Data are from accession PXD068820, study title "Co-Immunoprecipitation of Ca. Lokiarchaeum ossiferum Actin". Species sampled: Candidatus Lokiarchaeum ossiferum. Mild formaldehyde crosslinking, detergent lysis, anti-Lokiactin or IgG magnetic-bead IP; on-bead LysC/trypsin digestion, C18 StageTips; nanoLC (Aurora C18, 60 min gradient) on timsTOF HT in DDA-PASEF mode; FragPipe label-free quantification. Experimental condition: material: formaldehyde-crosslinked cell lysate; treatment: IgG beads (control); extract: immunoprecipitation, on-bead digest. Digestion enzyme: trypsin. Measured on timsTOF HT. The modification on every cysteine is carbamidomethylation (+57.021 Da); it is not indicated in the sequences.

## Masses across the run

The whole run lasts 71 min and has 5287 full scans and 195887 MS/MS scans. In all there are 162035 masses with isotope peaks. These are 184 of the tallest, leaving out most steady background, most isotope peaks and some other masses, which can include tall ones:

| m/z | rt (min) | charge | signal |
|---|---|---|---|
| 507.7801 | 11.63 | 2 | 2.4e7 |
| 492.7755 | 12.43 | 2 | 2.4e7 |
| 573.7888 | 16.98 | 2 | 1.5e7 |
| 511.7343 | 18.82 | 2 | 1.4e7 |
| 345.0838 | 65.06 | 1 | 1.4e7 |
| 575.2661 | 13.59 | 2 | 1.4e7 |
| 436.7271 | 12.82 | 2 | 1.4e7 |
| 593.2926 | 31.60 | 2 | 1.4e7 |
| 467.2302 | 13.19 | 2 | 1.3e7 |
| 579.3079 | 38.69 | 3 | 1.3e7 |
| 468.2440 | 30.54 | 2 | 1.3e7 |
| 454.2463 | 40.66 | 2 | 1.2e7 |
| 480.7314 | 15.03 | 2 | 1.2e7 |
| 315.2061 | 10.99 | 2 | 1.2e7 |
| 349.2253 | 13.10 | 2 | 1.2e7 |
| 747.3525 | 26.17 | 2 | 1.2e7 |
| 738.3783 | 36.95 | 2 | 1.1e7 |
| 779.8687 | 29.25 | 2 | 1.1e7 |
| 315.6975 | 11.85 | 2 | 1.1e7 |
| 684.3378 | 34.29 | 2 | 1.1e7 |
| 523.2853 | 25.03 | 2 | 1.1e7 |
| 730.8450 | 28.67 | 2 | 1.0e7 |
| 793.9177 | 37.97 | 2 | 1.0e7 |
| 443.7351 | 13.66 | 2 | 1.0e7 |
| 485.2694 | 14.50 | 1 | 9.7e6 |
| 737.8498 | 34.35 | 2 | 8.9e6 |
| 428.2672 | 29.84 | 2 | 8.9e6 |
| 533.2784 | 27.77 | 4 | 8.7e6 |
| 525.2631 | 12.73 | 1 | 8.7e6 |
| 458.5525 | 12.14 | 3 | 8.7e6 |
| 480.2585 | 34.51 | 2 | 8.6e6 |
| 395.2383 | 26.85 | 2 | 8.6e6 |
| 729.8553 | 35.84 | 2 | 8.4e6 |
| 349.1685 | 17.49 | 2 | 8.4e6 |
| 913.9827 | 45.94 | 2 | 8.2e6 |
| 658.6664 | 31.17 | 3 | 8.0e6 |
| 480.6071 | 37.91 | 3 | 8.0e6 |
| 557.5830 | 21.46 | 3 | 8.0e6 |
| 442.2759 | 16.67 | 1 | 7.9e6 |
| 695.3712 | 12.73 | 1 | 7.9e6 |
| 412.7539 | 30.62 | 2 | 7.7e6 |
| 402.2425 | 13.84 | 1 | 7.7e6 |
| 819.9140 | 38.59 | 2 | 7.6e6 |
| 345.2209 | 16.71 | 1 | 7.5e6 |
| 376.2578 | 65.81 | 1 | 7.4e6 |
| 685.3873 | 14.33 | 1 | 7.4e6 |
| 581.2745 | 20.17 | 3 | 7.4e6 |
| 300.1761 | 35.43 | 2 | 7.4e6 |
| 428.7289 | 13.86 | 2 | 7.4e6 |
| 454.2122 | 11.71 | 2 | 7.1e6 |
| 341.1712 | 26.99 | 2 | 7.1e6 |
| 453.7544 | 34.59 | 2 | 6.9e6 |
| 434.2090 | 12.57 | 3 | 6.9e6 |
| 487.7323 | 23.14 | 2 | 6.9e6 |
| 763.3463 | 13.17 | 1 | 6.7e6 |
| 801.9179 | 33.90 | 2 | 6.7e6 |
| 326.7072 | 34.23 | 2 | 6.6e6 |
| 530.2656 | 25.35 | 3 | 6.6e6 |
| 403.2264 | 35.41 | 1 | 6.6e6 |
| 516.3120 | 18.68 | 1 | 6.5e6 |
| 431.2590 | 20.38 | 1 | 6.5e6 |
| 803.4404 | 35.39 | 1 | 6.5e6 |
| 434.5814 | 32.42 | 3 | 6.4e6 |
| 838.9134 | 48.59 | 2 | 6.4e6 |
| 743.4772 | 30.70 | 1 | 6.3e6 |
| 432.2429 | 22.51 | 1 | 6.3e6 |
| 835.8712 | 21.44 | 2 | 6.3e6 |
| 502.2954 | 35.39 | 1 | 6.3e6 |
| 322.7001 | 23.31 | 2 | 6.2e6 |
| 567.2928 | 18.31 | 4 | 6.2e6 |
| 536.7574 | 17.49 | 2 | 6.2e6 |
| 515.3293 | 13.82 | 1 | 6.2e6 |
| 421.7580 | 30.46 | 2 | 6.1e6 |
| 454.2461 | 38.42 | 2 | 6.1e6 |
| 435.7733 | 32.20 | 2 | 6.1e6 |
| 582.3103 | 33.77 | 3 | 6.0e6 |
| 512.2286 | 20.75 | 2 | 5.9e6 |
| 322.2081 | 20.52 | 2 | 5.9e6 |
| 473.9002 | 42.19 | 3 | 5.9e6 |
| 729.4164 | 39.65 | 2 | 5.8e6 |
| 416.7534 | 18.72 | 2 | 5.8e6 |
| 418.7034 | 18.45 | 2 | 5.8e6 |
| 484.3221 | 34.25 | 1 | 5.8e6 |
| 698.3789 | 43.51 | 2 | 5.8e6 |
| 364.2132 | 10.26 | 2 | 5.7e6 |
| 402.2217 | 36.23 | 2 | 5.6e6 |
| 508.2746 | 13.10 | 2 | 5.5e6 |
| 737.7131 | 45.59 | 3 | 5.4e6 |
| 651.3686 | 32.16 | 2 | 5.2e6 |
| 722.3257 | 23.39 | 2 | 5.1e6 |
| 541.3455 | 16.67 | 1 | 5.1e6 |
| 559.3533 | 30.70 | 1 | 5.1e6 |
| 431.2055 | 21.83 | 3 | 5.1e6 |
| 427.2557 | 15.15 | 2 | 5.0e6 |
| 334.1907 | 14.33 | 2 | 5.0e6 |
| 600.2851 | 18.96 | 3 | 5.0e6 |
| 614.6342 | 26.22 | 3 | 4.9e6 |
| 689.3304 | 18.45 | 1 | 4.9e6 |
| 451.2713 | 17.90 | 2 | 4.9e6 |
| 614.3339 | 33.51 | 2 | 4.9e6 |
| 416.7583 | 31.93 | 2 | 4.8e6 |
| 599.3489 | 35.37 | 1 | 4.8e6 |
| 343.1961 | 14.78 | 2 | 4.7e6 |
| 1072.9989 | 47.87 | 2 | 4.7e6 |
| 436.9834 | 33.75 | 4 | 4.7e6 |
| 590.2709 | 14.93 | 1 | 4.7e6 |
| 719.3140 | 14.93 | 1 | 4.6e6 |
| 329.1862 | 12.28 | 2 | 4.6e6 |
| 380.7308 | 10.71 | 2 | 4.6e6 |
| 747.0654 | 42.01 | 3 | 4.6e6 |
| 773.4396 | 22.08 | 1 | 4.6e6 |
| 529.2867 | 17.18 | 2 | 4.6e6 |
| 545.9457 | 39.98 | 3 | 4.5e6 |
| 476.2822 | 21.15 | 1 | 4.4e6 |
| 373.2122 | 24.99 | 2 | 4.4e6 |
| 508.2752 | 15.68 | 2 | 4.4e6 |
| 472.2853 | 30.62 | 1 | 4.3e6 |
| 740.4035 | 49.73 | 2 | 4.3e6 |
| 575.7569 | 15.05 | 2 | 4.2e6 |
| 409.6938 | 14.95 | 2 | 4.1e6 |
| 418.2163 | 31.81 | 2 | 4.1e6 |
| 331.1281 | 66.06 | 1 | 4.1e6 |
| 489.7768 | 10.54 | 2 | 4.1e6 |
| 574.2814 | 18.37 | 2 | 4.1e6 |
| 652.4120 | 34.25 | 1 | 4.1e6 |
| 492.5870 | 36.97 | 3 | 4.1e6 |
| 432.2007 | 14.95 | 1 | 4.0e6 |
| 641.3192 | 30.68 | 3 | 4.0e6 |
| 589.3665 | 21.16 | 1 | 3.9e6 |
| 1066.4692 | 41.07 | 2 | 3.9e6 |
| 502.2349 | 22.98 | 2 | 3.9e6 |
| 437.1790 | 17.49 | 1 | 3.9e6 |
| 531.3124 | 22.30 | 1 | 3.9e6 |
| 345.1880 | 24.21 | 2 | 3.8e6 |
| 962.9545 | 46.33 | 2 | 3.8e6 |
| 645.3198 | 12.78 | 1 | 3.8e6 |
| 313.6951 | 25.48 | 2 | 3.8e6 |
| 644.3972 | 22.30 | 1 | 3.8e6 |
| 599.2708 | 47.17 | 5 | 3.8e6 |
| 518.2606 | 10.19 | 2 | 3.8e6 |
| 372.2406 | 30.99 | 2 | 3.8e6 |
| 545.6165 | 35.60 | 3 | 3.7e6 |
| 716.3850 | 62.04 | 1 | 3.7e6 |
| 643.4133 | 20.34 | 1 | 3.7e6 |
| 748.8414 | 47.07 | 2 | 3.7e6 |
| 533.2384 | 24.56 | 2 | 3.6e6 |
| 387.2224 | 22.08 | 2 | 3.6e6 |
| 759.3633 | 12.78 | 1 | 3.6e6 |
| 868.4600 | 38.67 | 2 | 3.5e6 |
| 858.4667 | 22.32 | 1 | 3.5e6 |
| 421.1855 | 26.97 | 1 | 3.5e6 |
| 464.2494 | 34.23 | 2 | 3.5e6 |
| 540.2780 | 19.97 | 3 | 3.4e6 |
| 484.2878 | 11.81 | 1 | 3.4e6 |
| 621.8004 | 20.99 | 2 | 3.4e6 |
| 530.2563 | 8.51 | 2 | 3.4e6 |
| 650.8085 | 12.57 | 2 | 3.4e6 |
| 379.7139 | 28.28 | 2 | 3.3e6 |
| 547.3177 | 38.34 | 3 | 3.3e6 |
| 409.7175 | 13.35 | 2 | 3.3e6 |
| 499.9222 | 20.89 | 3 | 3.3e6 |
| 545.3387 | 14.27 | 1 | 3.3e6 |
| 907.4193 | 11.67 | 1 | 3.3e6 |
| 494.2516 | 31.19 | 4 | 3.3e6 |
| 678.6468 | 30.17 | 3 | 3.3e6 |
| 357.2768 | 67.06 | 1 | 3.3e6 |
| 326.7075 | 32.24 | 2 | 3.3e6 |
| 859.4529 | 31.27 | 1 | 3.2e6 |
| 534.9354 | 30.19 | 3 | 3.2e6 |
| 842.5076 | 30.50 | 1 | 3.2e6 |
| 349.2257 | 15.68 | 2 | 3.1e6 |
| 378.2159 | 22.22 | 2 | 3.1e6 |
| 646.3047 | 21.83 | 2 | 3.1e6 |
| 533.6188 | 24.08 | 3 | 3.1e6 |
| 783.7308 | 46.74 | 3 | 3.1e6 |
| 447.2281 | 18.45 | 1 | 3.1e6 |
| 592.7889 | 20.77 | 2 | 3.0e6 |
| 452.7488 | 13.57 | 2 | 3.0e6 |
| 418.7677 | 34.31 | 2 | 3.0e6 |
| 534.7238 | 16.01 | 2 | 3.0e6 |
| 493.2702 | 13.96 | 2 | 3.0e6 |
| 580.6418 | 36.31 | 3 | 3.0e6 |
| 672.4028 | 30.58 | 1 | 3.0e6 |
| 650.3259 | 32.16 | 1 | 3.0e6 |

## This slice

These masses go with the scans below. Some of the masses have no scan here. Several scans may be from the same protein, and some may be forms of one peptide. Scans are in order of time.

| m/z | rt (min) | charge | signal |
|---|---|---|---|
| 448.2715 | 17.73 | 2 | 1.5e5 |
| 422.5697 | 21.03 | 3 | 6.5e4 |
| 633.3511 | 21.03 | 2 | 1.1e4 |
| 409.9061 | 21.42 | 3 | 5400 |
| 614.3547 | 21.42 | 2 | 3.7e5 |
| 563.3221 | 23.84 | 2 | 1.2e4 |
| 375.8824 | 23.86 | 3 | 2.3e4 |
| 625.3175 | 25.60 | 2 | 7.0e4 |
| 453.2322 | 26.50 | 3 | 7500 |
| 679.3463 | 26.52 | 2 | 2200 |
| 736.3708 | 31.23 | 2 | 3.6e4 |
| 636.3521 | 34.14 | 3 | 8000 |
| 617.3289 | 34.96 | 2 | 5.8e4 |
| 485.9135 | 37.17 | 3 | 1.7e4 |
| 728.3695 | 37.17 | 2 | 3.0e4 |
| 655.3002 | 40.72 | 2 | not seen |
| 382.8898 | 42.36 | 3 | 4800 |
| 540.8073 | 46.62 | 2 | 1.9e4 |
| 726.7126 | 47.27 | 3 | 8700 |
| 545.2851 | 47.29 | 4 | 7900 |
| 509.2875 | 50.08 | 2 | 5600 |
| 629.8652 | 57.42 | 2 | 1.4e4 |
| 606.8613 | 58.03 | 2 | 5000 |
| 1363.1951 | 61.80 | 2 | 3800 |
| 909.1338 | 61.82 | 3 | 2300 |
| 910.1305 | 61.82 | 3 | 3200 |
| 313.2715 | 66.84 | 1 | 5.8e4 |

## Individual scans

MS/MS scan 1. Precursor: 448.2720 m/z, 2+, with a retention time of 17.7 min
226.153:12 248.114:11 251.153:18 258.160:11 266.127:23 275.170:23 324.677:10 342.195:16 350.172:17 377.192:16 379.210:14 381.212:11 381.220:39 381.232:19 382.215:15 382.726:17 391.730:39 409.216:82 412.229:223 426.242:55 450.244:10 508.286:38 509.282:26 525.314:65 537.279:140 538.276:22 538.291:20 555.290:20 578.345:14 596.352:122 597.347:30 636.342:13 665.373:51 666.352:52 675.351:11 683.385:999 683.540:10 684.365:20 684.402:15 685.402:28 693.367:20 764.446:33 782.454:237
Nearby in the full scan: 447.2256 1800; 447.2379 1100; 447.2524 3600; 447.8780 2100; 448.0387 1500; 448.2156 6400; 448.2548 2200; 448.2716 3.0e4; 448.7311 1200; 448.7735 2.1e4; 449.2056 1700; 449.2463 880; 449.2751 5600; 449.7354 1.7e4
Ion assignments:
m/z 251.153: int. LH
m/z 266.127: int. HQ
m/z 275.170: y2
m/z 342.195: y6++
m/z 379.210: int. LHQ
m/z 382.726: y7-H2O++
m/z 391.730: y7++
m/z 412.229: y3
m/z 450.244: int. ALHQ
m/z 508.286: y4-NH3
m/z 525.314: y4
m/z 596.352: y5
m/z 665.373: y6-H2O
m/z 666.352: y6-NH3
m/z 683.385: y6
m/z 764.446: y7-H2O
m/z 782.454: y7
Sequence: LVSALHQK - firm
Protein: Acetate--CoA ligase [ADP-forming] I (NEF87_001703, A0ABY6HPG9)

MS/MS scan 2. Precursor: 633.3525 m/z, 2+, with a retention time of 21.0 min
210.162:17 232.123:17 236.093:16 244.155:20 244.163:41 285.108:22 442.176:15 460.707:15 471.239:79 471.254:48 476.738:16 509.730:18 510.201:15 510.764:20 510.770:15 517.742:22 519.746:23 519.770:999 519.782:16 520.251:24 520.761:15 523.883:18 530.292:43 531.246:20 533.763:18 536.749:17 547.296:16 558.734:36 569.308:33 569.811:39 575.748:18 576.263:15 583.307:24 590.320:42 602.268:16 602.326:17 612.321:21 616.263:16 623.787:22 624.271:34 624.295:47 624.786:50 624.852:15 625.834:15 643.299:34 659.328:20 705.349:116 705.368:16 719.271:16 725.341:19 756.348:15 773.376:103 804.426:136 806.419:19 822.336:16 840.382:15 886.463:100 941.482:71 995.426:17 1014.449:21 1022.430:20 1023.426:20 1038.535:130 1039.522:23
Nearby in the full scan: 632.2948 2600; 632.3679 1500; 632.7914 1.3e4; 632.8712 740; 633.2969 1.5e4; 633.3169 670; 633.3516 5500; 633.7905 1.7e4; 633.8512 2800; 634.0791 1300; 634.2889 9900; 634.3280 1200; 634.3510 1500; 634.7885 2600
Ion assignments:
m/z 210.162: b2-H2O
m/z 471.239: y8++
m/z 510.764: y9-H2O++
m/z 519.770: y9++
m/z 569.308: y10++
m/z 569.811: y10++ 13C
m/z 590.320: y5
m/z 705.349: y6
m/z 804.426: y7
m/z 941.482: y8
m/z 1038.535: y9
Sequence: KVPHVDVNTTR - firm
Protein: Acetate--CoA ligase [ADP-forming] I (NEF87_001703, A0ABY6HPG9)

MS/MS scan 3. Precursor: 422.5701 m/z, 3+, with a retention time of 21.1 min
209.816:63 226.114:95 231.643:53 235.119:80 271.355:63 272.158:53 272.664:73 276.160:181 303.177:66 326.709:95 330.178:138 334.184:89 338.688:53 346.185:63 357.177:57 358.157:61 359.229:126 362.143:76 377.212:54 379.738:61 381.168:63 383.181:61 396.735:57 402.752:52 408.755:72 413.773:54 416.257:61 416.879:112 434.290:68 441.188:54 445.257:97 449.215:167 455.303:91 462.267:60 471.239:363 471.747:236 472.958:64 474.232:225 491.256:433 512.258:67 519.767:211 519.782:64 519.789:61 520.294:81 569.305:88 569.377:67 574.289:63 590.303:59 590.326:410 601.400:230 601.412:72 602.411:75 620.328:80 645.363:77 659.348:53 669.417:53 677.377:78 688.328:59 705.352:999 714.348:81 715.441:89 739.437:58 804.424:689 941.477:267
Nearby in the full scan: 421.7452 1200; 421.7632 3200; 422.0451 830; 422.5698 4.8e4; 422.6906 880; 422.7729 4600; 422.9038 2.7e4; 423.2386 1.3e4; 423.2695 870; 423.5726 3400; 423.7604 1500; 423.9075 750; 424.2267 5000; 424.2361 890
Same neutral mass as scan 2, at another charge and at about the same time. The peaks in common include scan 2's y5, y6, y7, y8, y8++, y9++ and y10++.
Ion assignments:
m/z 231.643: b4++
m/z 235.119: int. PH
m/z 272.664: b5-NH3++
m/z 330.178: b6-NH3++
m/z 334.184: int. VPH
m/z 338.688: b6++
m/z 377.212: y3
m/z 445.257: b8++
m/z 449.215: int. PHVD
m/z 471.239: y8++
m/z 474.232: y4-NH3
m/z 491.256: y4
m/z 519.767: y9++
m/z 569.305: y10++
m/z 590.326: y5
m/z 659.348: b6-NH3
m/z 688.328: y6-NH3
m/z 705.352: y6
m/z 804.424: y7
m/z 941.477: y8
Sequence: KVPHVDVNTTR - firm
Protein: Acetate--CoA ligase [ADP-forming] I (NEF87_001703, A0ABY6HPG9)

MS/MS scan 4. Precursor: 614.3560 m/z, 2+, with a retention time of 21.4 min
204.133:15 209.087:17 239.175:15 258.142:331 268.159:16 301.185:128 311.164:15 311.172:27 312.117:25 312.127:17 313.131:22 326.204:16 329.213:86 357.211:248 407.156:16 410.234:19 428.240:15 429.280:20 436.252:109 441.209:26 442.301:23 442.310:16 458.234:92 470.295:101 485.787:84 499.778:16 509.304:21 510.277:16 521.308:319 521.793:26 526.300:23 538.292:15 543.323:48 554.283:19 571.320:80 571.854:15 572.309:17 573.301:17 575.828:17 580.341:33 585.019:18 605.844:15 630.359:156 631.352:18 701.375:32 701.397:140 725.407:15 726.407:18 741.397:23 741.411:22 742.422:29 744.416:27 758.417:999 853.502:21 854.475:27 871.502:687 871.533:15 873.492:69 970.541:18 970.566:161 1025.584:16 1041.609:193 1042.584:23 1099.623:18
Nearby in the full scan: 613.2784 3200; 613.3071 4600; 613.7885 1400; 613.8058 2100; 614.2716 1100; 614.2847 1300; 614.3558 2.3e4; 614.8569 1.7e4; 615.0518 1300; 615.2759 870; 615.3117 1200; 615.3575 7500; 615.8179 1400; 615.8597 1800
Ion assignments:
m/z 204.133: y2
m/z 258.142: b3
m/z 301.185: y3
m/z 357.211: b4
m/z 429.280: y4
m/z 436.252: y9++
m/z 442.301: a5
m/z 470.295: b5
m/z 485.787: y10++
m/z 509.304: b6-H2O
m/z 521.308: y11++
m/z 526.300: y5-NH3
m/z 543.323: y5
m/z 580.341: b7-H2O
m/z 605.844: p-NH3++
m/z 630.359: y6
m/z 701.397: y7
m/z 741.397: y8-NH3
m/z 758.417: y8
m/z 853.502: y9-H2O
m/z 854.475: y9-NH3
m/z 871.502: y9
m/z 970.566: y10
m/z 1041.609: y11
Sequence: SVAVIGASNKPGK - firm
Protein: Acetate--CoA ligase [ADP-forming] I (NEF87_001703, A0ABY6HPG9)

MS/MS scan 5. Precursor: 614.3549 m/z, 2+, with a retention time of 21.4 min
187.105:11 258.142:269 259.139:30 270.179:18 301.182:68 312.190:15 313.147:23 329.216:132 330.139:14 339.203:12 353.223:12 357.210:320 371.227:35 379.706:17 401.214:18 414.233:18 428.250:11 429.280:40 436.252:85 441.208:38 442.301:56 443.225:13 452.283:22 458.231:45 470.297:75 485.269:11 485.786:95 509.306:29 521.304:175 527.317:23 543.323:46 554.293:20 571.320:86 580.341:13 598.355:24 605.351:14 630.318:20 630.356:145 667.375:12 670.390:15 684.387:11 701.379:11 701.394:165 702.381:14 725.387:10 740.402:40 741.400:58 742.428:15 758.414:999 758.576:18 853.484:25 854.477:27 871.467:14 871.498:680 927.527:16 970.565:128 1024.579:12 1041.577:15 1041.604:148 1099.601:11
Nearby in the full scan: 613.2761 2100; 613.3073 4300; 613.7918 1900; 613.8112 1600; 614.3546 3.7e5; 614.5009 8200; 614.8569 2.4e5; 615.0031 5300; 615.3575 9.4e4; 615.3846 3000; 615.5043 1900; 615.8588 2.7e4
The same precursor as scan 4 and at about the same time. The peaks in common include scan 4's y7, y8, y9, y9++, y10, y10++, y11 and y11++.
Ion assignments:
m/z 187.105: b2
m/z 258.142: b3
m/z 270.179: int. VAV
m/z 301.182: y3
m/z 329.216: a4
m/z 330.139: int. GASN
m/z 339.203: b4-H2O
m/z 357.210: b4
m/z 379.706: y8++
m/z 401.214: int. ASNK
m/z 429.280: y4
m/z 436.252: y9++
m/z 442.301: a5
m/z 452.283: b5-H2O
m/z 470.297: b5
m/z 485.786: y10++
m/z 509.306: b6-H2O
m/z 521.304: y11++
m/z 527.317: b6
m/z 543.323: y5
m/z 580.341: b7-H2O
m/z 598.355: b7
m/z 605.351: p-H2O++
m/z 630.356: y6
m/z 667.375: b8-H2O
m/z 701.394: y7
m/z 740.402: y8-H2O
m/z 758.414: y8
m/z 853.484: y9-H2O
m/z 854.477: y9-NH3
m/z 871.498: y9
m/z 927.527: b10
m/z 970.565: y10
m/z 1024.579: b11
m/z 1041.604: y11
Sequence: SVAVIGASNKPGK - firm
Protein: Acetate--CoA ligase [ADP-forming] I (NEF87_001703, A0ABY6HPG9)

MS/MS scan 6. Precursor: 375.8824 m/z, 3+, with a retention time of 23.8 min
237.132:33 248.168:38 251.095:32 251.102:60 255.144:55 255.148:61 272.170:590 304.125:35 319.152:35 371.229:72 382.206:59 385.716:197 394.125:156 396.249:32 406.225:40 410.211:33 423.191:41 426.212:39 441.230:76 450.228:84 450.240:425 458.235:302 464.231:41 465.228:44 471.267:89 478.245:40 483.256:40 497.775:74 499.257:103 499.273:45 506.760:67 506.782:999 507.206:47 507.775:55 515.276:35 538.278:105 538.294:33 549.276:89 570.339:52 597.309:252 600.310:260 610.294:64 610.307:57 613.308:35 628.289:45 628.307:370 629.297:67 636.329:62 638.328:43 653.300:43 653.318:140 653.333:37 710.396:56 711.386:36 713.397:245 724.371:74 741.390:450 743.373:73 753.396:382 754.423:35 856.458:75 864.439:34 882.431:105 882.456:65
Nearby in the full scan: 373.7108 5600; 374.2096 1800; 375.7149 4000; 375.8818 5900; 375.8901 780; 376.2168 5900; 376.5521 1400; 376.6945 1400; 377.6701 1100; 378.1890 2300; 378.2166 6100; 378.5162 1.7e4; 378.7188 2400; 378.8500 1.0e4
Ion assignments:
m/z 255.144: y2-NH3
m/z 272.170: y2
m/z 385.716: y7++
m/z 441.230: y8-H2O++
m/z 450.240: y8++
m/z 458.235: y4
m/z 497.775: y9-H2O++
m/z 506.782: y9++
m/z 597.309: y5-NH3
m/z 713.397: y6
m/z 753.396: y7-NH3
m/z 882.431: y8-NH3
Sequence: ILEGVRGEPR - firm
Protein: Acetate--CoA ligase [ADP-forming] I (NEF87_001703, A0ABY6HPG9)

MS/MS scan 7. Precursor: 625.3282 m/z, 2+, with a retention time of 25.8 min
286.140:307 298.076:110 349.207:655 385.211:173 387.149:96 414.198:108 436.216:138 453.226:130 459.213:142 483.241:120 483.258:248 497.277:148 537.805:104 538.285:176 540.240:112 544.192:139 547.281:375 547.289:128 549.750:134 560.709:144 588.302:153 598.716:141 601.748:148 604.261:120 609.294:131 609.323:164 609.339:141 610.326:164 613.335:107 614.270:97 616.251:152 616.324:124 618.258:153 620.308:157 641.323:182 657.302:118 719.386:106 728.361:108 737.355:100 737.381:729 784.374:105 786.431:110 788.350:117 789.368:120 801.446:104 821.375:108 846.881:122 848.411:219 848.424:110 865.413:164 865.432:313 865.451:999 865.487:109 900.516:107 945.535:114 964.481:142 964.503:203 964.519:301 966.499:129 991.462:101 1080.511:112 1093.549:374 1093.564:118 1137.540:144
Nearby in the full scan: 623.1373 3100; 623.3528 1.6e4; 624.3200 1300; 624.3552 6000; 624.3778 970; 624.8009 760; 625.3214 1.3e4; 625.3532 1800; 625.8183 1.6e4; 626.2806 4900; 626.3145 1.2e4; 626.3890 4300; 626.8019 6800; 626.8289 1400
Ion assignments:
m/z 286.140: b3
m/z 349.207: y3
m/z 385.211: b4
m/z 538.285: y9-H2O++
m/z 547.281: y9++
m/z 588.302: y10-NH3++
m/z 609.323: y5
m/z 616.324: p-H2O++
m/z 641.323: b6
m/z 719.386: y6-H2O
m/z 737.381: y6
m/z 788.350: b7
m/z 801.446: y7-CH4SO
m/z 848.424: y7-NH3
m/z 865.451: y7
m/z 900.516: y8-CH4SO
m/z 964.519: y8
m/z 1093.549: y9
Sequence: GVEVQQM[+15.9949]ITTK - firm
Protein: Acetate--CoA ligase [ADP-forming] I (NEF87_001703, A0ABY6HPG9)

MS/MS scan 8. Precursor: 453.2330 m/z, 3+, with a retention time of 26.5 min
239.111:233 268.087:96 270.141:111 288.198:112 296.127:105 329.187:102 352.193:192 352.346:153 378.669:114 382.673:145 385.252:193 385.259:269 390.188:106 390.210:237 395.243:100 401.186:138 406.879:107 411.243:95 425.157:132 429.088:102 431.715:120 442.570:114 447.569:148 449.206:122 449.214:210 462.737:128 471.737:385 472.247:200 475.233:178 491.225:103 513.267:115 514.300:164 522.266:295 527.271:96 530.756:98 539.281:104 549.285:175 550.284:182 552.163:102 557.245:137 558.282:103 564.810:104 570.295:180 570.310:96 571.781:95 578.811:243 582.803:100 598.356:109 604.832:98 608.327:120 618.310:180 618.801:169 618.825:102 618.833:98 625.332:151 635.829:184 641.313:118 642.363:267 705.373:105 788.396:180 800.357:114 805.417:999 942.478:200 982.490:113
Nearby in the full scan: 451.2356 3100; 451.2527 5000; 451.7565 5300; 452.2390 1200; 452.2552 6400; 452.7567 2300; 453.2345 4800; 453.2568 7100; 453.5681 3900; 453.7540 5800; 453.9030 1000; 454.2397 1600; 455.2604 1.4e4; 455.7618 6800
Ion assignments:
m/z 288.198: y2
m/z 385.259: y3
m/z 462.737: y7-H2O++
m/z 471.737: y7++
m/z 513.267: y8-H2O++
m/z 514.300: y4
m/z 522.266: y8++
m/z 570.295: y9-NH3++
m/z 578.811: y9++
m/z 625.332: y5-NH3
m/z 635.829: y10++
m/z 642.363: y5
m/z 788.396: y6-NH3
m/z 805.417: y6
m/z 942.478: y7
Sequence: SNLTHYQEPLR - firm
Protein: Iron-sulfur cluster carrier protein (NEF87_001801, A0ABY6HQ12)

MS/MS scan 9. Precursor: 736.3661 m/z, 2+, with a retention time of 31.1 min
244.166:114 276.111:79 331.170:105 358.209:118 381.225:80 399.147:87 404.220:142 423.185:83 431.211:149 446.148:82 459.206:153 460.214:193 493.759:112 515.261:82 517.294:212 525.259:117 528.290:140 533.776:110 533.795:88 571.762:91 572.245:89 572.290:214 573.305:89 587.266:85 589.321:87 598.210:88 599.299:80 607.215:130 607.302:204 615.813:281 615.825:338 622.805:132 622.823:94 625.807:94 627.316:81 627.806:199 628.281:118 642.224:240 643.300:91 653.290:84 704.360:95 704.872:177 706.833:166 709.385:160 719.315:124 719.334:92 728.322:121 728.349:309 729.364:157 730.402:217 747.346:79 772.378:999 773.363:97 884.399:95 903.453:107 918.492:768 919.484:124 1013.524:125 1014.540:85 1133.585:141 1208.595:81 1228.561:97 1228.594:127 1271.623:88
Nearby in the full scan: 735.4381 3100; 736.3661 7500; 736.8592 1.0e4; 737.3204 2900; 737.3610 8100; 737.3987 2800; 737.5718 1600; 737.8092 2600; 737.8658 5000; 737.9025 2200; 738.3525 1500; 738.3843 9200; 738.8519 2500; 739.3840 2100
Ion assignments:
m/z 244.166: y2
m/z 381.225: y3
m/z 431.211: a4
m/z 459.206: b4
m/z 528.290: y4
m/z 572.290: b5
m/z 704.360: p-CH4SO++
m/z 772.378: y6
m/z 1013.524: y8
m/z 1228.561: b10
Sequence: TVEELQPM[+15.9949]FHPK - firm
Protein: Acetate--CoA ligase [ADP-forming] I (NEF87_001703, A0ABY6HPG9)

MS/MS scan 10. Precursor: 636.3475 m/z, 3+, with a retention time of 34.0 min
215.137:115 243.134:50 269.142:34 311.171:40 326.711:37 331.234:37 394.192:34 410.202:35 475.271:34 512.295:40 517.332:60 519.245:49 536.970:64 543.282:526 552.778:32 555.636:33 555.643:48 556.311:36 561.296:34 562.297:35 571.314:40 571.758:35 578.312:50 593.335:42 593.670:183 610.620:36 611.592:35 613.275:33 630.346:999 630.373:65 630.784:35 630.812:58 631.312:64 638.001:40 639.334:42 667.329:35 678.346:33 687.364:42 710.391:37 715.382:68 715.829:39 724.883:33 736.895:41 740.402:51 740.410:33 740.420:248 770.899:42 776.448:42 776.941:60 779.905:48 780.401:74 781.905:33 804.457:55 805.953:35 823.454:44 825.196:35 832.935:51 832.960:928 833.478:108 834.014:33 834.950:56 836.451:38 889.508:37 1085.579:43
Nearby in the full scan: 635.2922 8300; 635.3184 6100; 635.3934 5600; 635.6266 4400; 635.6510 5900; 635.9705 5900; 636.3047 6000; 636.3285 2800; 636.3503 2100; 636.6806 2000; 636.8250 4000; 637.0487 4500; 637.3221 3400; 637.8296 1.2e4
Ion assignments:
m/z 215.137: a2
m/z 243.134: b2
m/z 331.234: y3
m/z 410.202: b5-H2O
m/z 517.332: y5
m/z 555.643: y16+++
m/z 593.335: y17+++
m/z 630.346: p-H2O+++
m/z 630.812: b12-NH3++
m/z 631.312: b12-NH3++ 13C
m/z 740.420: y13++
m/z 779.905: b15-H2O++
m/z 780.401: b15-NH3++
m/z 804.457: y15++
m/z 832.960: y16++
m/z 836.451: b16-H2O++
m/z 889.508: y17++
Sequence: EIGGAGIEREHQIVSIAK - good
Protein: Acetate--CoA ligase [ADP-forming] I (NEF87_001703, A0ABY6HPG9)

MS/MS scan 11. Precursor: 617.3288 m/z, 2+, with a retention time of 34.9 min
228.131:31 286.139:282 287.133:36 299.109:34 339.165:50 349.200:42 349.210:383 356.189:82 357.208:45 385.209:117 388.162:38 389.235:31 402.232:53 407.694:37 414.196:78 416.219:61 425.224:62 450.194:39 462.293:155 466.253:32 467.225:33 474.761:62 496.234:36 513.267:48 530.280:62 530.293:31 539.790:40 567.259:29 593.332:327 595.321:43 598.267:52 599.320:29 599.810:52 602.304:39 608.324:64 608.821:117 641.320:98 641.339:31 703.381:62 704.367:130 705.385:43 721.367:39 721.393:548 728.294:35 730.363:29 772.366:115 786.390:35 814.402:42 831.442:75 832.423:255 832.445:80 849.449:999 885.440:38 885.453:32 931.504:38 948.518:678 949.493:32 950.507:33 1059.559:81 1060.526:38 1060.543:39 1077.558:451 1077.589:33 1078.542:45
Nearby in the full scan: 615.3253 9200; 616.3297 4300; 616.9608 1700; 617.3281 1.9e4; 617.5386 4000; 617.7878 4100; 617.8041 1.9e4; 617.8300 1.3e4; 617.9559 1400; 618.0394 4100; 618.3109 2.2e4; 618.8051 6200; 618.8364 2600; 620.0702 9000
Compared with scan 7, this peptide measures about 16.00 Da lighter. Recurring here: scan 7's b3, b4, b6 and y3. Shifted by that mass: scan 7's b7 to 772.366, y5 to 593.332, y6 to 721.393, y7 to 849.449, y8 to 948.518.
Ion assignments:
m/z 286.139: b3
m/z 349.210: y3
m/z 385.209: b4
m/z 388.162: int. QQM
m/z 416.219: y7-H2O++
m/z 425.224: y7++
m/z 462.293: y4
m/z 466.253: y8-NH3++
m/z 474.761: y8++
m/z 496.234: b5-NH3
m/z 513.267: b5
m/z 530.280: y9-H2O++
m/z 593.332: y5
m/z 608.324: p-H2O++
m/z 608.821: p-NH3++
m/z 641.320: b6
m/z 703.381: y6-H2O
m/z 704.367: y6-NH3
m/z 721.393: y6
m/z 772.366: b7
m/z 831.442: y7-H2O
m/z 832.423: y7-NH3
m/z 832.445: y7-H2O 13C
m/z 849.449: y7
m/z 885.453: b8
m/z 931.504: y8-NH3
m/z 948.518: y8
m/z 1059.559: y9-H2O
m/z 1060.526: y9-NH3
m/z 1077.558: y9
Sequence: GVEVQQMITTK - firm
Protein: Acetate--CoA ligase [ADP-forming] I (NEF87_001703, A0ABY6HPG9)

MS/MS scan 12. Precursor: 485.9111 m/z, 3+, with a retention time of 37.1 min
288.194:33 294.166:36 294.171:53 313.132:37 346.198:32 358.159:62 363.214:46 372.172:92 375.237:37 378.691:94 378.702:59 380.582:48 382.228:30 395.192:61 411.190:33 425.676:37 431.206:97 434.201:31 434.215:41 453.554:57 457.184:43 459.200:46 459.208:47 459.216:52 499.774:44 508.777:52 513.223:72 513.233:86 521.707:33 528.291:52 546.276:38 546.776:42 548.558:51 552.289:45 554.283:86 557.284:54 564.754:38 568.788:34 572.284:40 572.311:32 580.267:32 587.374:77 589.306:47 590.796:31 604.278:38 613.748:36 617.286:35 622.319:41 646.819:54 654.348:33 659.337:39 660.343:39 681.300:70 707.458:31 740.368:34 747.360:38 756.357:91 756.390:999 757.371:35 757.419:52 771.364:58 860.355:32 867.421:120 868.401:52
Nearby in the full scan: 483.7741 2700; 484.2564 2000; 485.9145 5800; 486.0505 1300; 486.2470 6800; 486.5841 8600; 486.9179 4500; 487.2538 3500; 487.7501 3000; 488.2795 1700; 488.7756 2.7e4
Relative to scan 9, the neutral mass is about 16.01 Da lighter. Shared peaks include scan 9's b4, b5 and y4.
Ion assignments:
m/z 358.159: int. VEE
m/z 363.214: y3-H2O
m/z 378.702: y6++
m/z 434.215: y7-NH3++
m/z 459.208: b4
m/z 513.233: int. PMFH
m/z 528.291: y4
m/z 554.283: b5-H2O
m/z 572.284: b5
m/z 659.337: y5
m/z 756.390: y6
m/z 867.421: y7-NH3
Sequence: TVEELQPMFHPK - good
Protein: Acetate--CoA ligase [ADP-forming] I (NEF87_001703, A0ABY6HPG9)

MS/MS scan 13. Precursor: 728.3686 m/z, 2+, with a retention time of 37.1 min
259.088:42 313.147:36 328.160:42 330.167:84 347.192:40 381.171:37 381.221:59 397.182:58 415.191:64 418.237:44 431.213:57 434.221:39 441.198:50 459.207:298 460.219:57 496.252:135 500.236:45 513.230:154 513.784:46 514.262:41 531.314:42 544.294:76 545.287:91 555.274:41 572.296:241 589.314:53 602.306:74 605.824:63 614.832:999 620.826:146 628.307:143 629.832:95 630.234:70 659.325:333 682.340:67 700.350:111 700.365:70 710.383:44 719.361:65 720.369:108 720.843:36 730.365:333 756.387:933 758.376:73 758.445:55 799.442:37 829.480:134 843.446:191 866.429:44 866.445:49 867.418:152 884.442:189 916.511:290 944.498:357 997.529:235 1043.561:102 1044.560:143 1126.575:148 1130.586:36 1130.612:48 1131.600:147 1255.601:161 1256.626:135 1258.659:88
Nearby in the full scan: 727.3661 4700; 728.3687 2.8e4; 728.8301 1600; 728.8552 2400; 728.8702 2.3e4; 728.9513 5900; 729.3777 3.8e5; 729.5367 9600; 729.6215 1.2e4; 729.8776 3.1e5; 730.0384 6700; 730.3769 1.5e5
Same neutral mass as scan 12, in a different charge state and at about the same time. The peaks in common include scan 12's b4, b5, y5 and y6.
Ion assignments:
m/z 330.167: b3
m/z 381.221: y3
m/z 431.213: a4
m/z 434.221: y7-NH3++
m/z 441.198: b4-H2O
m/z 459.207: b4
m/z 500.236: int. EELQ
m/z 513.230: int. PMFH
m/z 544.294: a5
m/z 555.274: y9-NH3++
m/z 572.296: b5
m/z 628.307: y10++
m/z 659.325: y5
m/z 682.340: b6-H2O
m/z 700.350: b6
m/z 719.361: p-H2O++
m/z 756.387: y6
m/z 867.418: y7-NH3
m/z 884.442: y7
m/z 997.529: y8
m/z 1126.575: y9
m/z 1255.601: y10
Sequence: TVEELQPMFHPK - firm
Protein: Acetate--CoA ligase [ADP-forming] I (NEF87_001703, A0ABY6HPG9)

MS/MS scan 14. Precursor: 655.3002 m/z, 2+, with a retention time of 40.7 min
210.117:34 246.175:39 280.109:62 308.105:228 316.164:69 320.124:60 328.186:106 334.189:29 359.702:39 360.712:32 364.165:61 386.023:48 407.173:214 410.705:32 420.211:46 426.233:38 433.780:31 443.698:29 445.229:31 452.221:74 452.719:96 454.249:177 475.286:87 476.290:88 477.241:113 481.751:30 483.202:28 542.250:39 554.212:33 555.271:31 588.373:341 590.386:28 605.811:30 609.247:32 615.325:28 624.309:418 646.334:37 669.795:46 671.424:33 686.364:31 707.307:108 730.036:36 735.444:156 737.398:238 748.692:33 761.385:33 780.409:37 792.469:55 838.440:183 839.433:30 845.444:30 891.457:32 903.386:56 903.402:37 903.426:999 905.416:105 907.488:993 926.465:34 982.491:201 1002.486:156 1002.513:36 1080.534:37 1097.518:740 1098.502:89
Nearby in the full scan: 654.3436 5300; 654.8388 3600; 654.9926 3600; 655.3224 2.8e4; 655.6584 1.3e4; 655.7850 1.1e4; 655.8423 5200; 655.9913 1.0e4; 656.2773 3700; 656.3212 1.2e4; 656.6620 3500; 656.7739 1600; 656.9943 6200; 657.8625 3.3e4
Ion assignments:
m/z 280.109: a2
m/z 308.105: b2
m/z 328.186: int. VVE
m/z 364.165: y3
m/z 407.173: b3
m/z 443.698: y8-NH3++
m/z 452.221: y8++
m/z 707.307: y6
m/z 903.426: y8
m/z 1002.486: y9
Sequence: FCVPVVEDCGK - good
Protein: Acetate--CoA ligase [ADP-forming] I (NEF87_001703, A0ABY6HPG9)

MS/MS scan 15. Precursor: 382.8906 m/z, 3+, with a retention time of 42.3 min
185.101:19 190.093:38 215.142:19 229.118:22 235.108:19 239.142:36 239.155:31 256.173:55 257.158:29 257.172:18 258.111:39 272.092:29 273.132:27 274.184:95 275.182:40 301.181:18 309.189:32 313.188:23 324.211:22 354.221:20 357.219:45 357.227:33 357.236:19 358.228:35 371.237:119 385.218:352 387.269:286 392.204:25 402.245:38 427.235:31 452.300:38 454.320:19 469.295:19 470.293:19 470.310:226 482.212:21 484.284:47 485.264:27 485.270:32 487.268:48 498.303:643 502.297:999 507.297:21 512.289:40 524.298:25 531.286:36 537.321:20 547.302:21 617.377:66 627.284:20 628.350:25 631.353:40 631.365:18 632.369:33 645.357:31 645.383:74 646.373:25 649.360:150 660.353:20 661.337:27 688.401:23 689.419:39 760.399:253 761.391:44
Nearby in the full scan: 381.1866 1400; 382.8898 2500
Ion assignments:
m/z 229.118: int. DI
m/z 239.155: b2-NH3
m/z 256.173: b2
m/z 257.158: y2-NH3
m/z 274.184: y2
m/z 357.227: a3
m/z 385.218: b3
m/z 387.269: y3
m/z 470.310: a4
m/z 484.284: y4-H2O
m/z 485.270: y4-NH3
m/z 498.303: b4
m/z 502.297: y4
m/z 524.298: y8++
m/z 617.377: a5
m/z 628.350: b5-NH3
m/z 631.353: y5-H2O
m/z 645.383: b5
m/z 649.360: y5
m/z 760.399: b6
Sequence: VREIFDIVR - firm
Protein: Acetate--CoA ligase [ADP-forming] I (NEF87_001703, A0ABY6HPG9)

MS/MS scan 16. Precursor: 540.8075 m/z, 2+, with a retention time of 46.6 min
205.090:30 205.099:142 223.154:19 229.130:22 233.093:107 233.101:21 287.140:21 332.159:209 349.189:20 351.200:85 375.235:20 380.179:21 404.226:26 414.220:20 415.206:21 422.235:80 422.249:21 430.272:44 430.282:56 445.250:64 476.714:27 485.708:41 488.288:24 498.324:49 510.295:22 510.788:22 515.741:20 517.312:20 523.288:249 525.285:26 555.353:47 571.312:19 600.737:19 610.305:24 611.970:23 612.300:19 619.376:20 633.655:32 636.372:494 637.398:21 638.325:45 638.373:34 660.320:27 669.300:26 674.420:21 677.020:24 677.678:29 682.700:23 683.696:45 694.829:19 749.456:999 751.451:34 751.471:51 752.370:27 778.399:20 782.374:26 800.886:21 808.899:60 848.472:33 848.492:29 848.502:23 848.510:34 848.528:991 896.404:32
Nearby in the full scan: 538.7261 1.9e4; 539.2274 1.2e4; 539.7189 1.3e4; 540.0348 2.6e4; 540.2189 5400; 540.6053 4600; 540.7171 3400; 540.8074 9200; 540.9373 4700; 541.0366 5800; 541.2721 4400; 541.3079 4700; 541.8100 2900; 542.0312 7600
Ion assignments:
m/z 205.099: a2
m/z 233.093: b2
m/z 332.159: b3
m/z 351.200: y3
m/z 375.235: y7++
m/z 404.226: y4-H2O
m/z 422.235: y4
m/z 445.250: b4
m/z 523.288: y5
m/z 636.372: y6
m/z 749.456: y7
m/z 848.528: y8
Sequence: TMVIITAGFK - firm
Protein: Acetate--CoA ligase [ADP-forming] I (NEF87_001703, A0ABY6HPG9)

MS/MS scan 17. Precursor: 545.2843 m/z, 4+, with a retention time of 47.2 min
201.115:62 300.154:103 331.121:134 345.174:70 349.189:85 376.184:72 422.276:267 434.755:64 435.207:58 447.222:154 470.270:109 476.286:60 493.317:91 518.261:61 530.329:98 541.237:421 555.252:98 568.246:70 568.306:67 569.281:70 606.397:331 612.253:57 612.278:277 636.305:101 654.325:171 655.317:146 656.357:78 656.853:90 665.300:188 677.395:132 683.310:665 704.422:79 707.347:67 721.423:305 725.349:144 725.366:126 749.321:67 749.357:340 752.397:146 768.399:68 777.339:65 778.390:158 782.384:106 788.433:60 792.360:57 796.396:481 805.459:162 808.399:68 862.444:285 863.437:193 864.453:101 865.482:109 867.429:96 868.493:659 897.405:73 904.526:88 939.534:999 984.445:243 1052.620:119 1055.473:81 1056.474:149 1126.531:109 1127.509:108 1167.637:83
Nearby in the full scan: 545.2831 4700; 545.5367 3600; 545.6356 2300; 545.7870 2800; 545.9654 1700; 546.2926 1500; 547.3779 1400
Ion assignments:
m/z 300.154: int. DIA
m/z 376.184: int. FDL
m/z 422.276: y3
m/z 434.755: y7++
m/z 447.222: int. DIAF
m/z 470.270: y8++
m/z 476.286: y4-NH3
m/z 493.317: y4
m/z 555.252: b6
m/z 606.397: y5
m/z 612.278: b7
m/z 655.317: a8
m/z 656.357: y12++
m/z 656.853: y12++ 13C
m/z 665.300: b8-H2O
m/z 683.310: b8
m/z 721.423: y6
m/z 768.399: a9
m/z 778.390: b9-H2O
m/z 796.396: b9
m/z 867.429: b10
m/z 868.493: y7
m/z 939.534: y8
m/z 1052.620: y9
m/z 1126.531: b13
m/z 1167.637: y10
Sequence: AASSHTGALAGSDIAFDLAFKK - firm
Protein: Acetate--CoA ligase [ADP-forming] I (NEF87_001703, A0ABY6HPG9)

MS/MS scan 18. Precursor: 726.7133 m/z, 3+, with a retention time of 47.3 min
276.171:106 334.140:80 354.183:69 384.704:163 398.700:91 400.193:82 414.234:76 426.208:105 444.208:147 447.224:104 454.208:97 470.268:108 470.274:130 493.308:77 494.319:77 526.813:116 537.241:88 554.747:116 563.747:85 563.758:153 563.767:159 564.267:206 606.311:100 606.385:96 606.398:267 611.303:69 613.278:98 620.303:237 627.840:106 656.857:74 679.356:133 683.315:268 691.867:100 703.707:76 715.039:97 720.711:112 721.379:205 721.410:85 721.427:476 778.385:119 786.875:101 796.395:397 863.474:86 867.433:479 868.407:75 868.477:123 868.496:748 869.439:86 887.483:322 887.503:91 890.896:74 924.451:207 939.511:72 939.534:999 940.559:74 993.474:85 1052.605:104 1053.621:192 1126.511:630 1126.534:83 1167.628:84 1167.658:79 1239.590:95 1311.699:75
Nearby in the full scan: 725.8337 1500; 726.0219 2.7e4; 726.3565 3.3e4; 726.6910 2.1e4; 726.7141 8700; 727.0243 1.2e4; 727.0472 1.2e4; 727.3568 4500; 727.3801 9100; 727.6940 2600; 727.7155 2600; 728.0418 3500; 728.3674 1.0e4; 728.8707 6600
The same neutral mass as scan 17, in a different charge state and at about the same time. The peaks in common include that scan's y4, y5, y6, y7, y8, y8++, y9 and y10.
Ion assignments:
m/z 276.171: int. FK
m/z 334.140: int. AFD
m/z 398.700: b9++
m/z 426.208: a5
m/z 447.224: int. DIAF
m/z 454.208: b5
m/z 470.268: y8++
m/z 493.308: y4
m/z 526.813: y9++
m/z 537.241: b6-H2O
m/z 554.747: b13-H2O++
m/z 563.758: b13++
m/z 606.398: y5
m/z 611.303: b14-H2O++
m/z 620.303: b14++
m/z 627.840: y11++
m/z 679.356: y20+++
m/z 683.315: b8
m/z 691.867: y13++
m/z 720.711: p-H2O+++
m/z 721.427: y6
m/z 778.385: b9-H2O
m/z 786.875: b17++
m/z 796.395: b9
m/z 867.433: b10
m/z 868.496: y7
m/z 924.451: b11
m/z 939.534: y8
m/z 993.474: b12-H2O
m/z 1052.605: y9
m/z 1126.511: b13
m/z 1167.628: y10
m/z 1239.590: b14
m/z 1311.699: y12
Sequence: AASSHTGALAGSDIAFDLAFKK - firm
Protein: Acetate--CoA ligase [ADP-forming] I (NEF87_001703, A0ABY6HPG9)

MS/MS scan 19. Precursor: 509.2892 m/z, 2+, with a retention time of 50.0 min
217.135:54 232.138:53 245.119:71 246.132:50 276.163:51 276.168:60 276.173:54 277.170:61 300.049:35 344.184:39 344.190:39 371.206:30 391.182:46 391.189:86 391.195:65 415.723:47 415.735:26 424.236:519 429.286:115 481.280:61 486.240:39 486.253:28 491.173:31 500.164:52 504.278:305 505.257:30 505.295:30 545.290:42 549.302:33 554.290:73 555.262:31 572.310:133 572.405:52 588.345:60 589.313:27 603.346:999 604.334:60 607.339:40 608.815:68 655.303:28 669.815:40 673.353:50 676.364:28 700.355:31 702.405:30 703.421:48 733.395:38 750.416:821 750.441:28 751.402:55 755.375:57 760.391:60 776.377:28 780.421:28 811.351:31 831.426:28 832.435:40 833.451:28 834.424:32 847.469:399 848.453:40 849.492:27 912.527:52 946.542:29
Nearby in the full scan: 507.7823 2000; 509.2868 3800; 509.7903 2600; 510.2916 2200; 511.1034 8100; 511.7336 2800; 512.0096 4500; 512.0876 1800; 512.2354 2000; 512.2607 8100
Ion assignments:
m/z 276.168: y2
m/z 391.195: y3
m/z 415.723: y7-NH3++
m/z 424.236: y7++
m/z 504.278: y4
m/z 572.310: int. PFVLD
m/z 603.346: y5
m/z 673.353: int. PFVLDT
m/z 733.395: y6-NH3
m/z 750.416: y6
m/z 847.469: y7
Sequence: GLPFVLDTR - firm
Protein: Iron-sulfur cluster carrier protein (NEF87_001801, A0ABY6HQ12)

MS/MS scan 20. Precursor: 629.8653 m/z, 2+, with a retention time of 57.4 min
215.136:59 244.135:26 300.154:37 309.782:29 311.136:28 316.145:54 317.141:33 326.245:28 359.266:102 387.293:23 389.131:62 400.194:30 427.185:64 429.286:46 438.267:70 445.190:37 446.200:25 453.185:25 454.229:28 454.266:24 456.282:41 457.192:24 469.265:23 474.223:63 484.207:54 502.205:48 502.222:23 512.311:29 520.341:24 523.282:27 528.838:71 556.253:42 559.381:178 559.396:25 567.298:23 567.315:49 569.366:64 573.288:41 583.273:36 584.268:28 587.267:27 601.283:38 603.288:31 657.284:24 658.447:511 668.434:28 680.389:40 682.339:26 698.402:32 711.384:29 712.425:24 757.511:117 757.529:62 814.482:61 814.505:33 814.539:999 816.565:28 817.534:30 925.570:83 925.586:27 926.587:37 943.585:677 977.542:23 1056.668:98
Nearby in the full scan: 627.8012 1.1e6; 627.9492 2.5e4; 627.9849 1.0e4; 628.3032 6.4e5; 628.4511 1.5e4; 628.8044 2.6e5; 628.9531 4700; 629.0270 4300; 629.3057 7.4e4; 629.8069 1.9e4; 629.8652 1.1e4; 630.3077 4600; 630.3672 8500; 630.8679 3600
Ion assignments:
m/z 300.154: int. IEG
m/z 316.145: b3
m/z 326.245: int. ILV
m/z 359.266: y3
m/z 427.185: b4-H2O
m/z 445.190: b4
m/z 484.207: b5-H2O
m/z 528.838: y10++
m/z 559.381: y5
m/z 573.288: a6
m/z 583.273: b6-H2O
m/z 601.283: b6
m/z 658.447: y6
m/z 682.339: b7-H2O
m/z 757.511: y7
m/z 814.539: y8
m/z 925.570: y9-H2O
m/z 943.585: y9
m/z 1056.668: y10
Sequence: SDIEGVVSILVK - firm
Protein: Acetate--CoA ligase [ADP-forming] I (NEF87_001703, A0ABY6HPG9)

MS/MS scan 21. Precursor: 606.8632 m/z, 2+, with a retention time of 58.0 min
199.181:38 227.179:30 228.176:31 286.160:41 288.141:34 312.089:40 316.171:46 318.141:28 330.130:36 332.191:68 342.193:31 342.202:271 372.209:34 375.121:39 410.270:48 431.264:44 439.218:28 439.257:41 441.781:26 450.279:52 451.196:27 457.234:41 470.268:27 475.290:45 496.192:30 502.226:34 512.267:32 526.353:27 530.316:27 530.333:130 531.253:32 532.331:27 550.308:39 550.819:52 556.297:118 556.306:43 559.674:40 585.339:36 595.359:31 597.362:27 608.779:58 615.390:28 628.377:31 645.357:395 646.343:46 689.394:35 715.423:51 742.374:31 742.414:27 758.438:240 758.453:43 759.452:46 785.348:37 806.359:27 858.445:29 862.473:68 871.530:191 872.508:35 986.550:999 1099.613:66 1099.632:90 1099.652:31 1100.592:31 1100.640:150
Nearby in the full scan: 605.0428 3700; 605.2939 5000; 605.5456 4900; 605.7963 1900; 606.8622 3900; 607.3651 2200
Ion assignments:
m/z 199.181: a2
m/z 227.179: b2
m/z 332.191: y3
m/z 342.202: b3
m/z 431.264: y4
m/z 530.333: y5
m/z 645.357: y6
m/z 758.438: y7
m/z 871.530: y8
m/z 986.550: y9
m/z 1099.632: y10
Sequence: ILDLLDVVGQK - firm
Protein: Iron-sulfur cluster carrier protein (NEF87_001801, A0ABY6HQ12)

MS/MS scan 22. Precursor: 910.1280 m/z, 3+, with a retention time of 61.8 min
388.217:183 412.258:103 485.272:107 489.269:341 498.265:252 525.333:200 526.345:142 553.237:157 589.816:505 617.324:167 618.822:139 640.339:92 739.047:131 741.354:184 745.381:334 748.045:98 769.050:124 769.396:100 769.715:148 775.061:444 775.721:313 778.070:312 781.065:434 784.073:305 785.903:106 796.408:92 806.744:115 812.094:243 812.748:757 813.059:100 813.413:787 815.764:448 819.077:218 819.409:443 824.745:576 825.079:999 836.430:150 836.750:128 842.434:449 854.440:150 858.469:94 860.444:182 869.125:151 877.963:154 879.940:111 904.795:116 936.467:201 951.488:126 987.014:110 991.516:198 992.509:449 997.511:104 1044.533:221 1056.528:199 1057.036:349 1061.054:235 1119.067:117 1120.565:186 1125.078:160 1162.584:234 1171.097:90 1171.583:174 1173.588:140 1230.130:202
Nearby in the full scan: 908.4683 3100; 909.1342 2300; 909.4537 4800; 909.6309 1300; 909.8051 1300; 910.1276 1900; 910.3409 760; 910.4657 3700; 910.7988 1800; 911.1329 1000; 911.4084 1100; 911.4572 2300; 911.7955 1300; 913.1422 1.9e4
Ion assignments:
m/z 412.258: b4
m/z 498.265: y4
m/z 525.333: b5
m/z 741.354: y7
m/z 769.396: y14-H2O++
m/z 836.430: y8-H2O
m/z 854.440: y8
m/z 1171.583: b11
Sequence: LQAVLPAESN[+0.9840]FYNPVDIIGDAPPER isolated at M+2 - tentative; LQAVLPAESNFYNPVDIIGDAPPER isolated at M+3 - speculative; LQAVLPAESNFYN[+0.9840]PVDIIGDAPPER isolated at M+2 - speculative
Protein: Acetate--CoA ligase [ADP-forming] I (NEF87_001703, A0ABY6HPG9), if the peptide is right

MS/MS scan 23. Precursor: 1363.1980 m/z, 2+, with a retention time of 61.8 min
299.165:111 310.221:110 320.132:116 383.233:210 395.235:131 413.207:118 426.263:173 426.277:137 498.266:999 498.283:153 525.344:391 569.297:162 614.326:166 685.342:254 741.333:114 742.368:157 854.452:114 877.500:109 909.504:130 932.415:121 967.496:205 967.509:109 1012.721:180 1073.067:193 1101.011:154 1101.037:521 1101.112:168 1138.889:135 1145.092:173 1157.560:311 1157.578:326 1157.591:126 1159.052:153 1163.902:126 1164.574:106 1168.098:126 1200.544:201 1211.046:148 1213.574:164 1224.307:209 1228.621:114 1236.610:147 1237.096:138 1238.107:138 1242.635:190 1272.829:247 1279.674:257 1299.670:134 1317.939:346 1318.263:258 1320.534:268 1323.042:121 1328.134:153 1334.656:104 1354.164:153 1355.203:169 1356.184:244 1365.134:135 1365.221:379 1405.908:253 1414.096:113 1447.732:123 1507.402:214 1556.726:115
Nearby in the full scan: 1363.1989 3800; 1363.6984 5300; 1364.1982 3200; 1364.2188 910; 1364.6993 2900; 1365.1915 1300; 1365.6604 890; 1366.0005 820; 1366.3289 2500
Ion assignments:
m/z 395.235: b4-NH3
m/z 498.266: y4
m/z 525.344: b5
m/z 569.297: y5
m/z 854.452: y8
m/z 909.504: b9
m/z 967.509: y9
m/z 1101.037: y20++
m/z 1157.578: y21++
m/z 1164.574: y11-NH3
m/z 1242.635: y23++
m/z 1354.164: p-H2O++
m/z 1447.732: b13
Sequence: LQAVLPAESNFYNPVDIIGDAPPER - good
Protein: Acetate--CoA ligase [ADP-forming] I (NEF87_001703, A0ABY6HPG9)

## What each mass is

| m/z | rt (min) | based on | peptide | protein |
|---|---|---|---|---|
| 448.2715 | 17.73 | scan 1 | LVSALHQK | Acetate--CoA ligase [ADP-forming] I (A0ABY6HPG9) |
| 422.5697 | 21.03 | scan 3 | KVPHVDVNTTR | Acetate--CoA ligase [ADP-forming] I (A0ABY6HPG9) |
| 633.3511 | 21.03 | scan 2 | KVPHVDVNTTR | Acetate--CoA ligase [ADP-forming] I (A0ABY6HPG9) |
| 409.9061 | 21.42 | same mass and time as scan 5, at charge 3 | SVAVIGASNKPGK | Acetate--CoA ligase [ADP-forming] I (A0ABY6HPG9) |
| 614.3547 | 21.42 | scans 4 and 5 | SVAVIGASNKPGK | Acetate--CoA ligase [ADP-forming] I (A0ABY6HPG9) |
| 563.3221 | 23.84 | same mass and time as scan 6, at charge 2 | ILEGVRGEPR | Acetate--CoA ligase [ADP-forming] I (A0ABY6HPG9) |
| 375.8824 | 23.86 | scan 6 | ILEGVRGEPR | Acetate--CoA ligase [ADP-forming] I (A0ABY6HPG9) |
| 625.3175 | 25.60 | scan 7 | GVEVQQM[+15.9949]ITTK | Acetate--CoA ligase [ADP-forming] I (A0ABY6HPG9) |
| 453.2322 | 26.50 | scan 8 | SNLTHYQEPLR | Iron-sulfur cluster carrier protein (A0ABY6HQ12) |
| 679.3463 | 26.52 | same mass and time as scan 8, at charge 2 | SNLTHYQEPLR | Iron-sulfur cluster carrier protein (A0ABY6HQ12) |
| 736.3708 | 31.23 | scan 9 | TVEELQPM[+15.9949]FHPK | Acetate--CoA ligase [ADP-forming] I (A0ABY6HPG9) |
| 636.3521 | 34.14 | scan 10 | EIGGAGIEREHQIVSIAK | Acetate--CoA ligase [ADP-forming] I (A0ABY6HPG9) |
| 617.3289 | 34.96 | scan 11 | GVEVQQMITTK | Acetate--CoA ligase [ADP-forming] I (A0ABY6HPG9) |
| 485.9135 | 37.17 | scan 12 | TVEELQPMFHPK | Acetate--CoA ligase [ADP-forming] I (A0ABY6HPG9) |
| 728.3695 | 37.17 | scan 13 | TVEELQPMFHPK | Acetate--CoA ligase [ADP-forming] I (A0ABY6HPG9) |
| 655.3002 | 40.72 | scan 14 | FCVPVVEDCGK | Acetate--CoA ligase [ADP-forming] I (A0ABY6HPG9) |
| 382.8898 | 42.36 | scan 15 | VREIFDIVR | Acetate--CoA ligase [ADP-forming] I (A0ABY6HPG9) |
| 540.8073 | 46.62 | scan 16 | TMVIITAGFK | Acetate--CoA ligase [ADP-forming] I (A0ABY6HPG9) |
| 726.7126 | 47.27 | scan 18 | AASSHTGALAGSDIAFDLAFKK | Acetate--CoA ligase [ADP-forming] I (A0ABY6HPG9) |
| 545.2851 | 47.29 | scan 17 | AASSHTGALAGSDIAFDLAFKK | Acetate--CoA ligase [ADP-forming] I (A0ABY6HPG9) |
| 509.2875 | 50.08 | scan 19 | GLPFVLDTR | Iron-sulfur cluster carrier protein (A0ABY6HQ12) |
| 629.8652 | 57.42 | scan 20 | SDIEGVVSILVK | Acetate--CoA ligase [ADP-forming] I (A0ABY6HPG9) |
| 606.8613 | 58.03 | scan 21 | ILDLLDVVGQK | Iron-sulfur cluster carrier protein (A0ABY6HQ12) |
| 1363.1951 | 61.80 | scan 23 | LQAVLPAESNFYNPVDIIGDAPPER | Acetate--CoA ligase [ADP-forming] I (A0ABY6HPG9) |
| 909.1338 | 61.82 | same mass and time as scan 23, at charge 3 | LQAVLPAESNFYNPVDIIGDAPPER | Acetate--CoA ligase [ADP-forming] I (A0ABY6HPG9) |
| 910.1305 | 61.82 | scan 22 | LQAVLPAESN[+0.9840]FYNPVDIIGDAPPER isolated at M+2 (only a guess) | Acetate--CoA ligase [ADP-forming] I (A0ABY6HPG9), if the peptide is right |
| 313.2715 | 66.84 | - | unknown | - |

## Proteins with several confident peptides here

- Scans 1, 2, 3, 4, 5, 6, 7, 9, 10, 11, 12, 13, 14, 15, 16, 17, 18, 20 and 23: 13 peptides of Acetate--CoA ligase [ADP-forming] I (NEF87_001703, A0ABY6HPG9). These scans cover residues 5-29, 84-94, 99-126, 252-273, 338-362, 399-406, 466-485, 582-592 and 654-675 of its 714 residues. Scan 22 may belong here too.
- Scans 8, 19 and 21: 3 peptides of Iron-sulfur cluster carrier protein (NEF87_001801, A0ABY6HQ12). These scans cover residues 217-227, 235-245 and 272-280 of its 303 residues.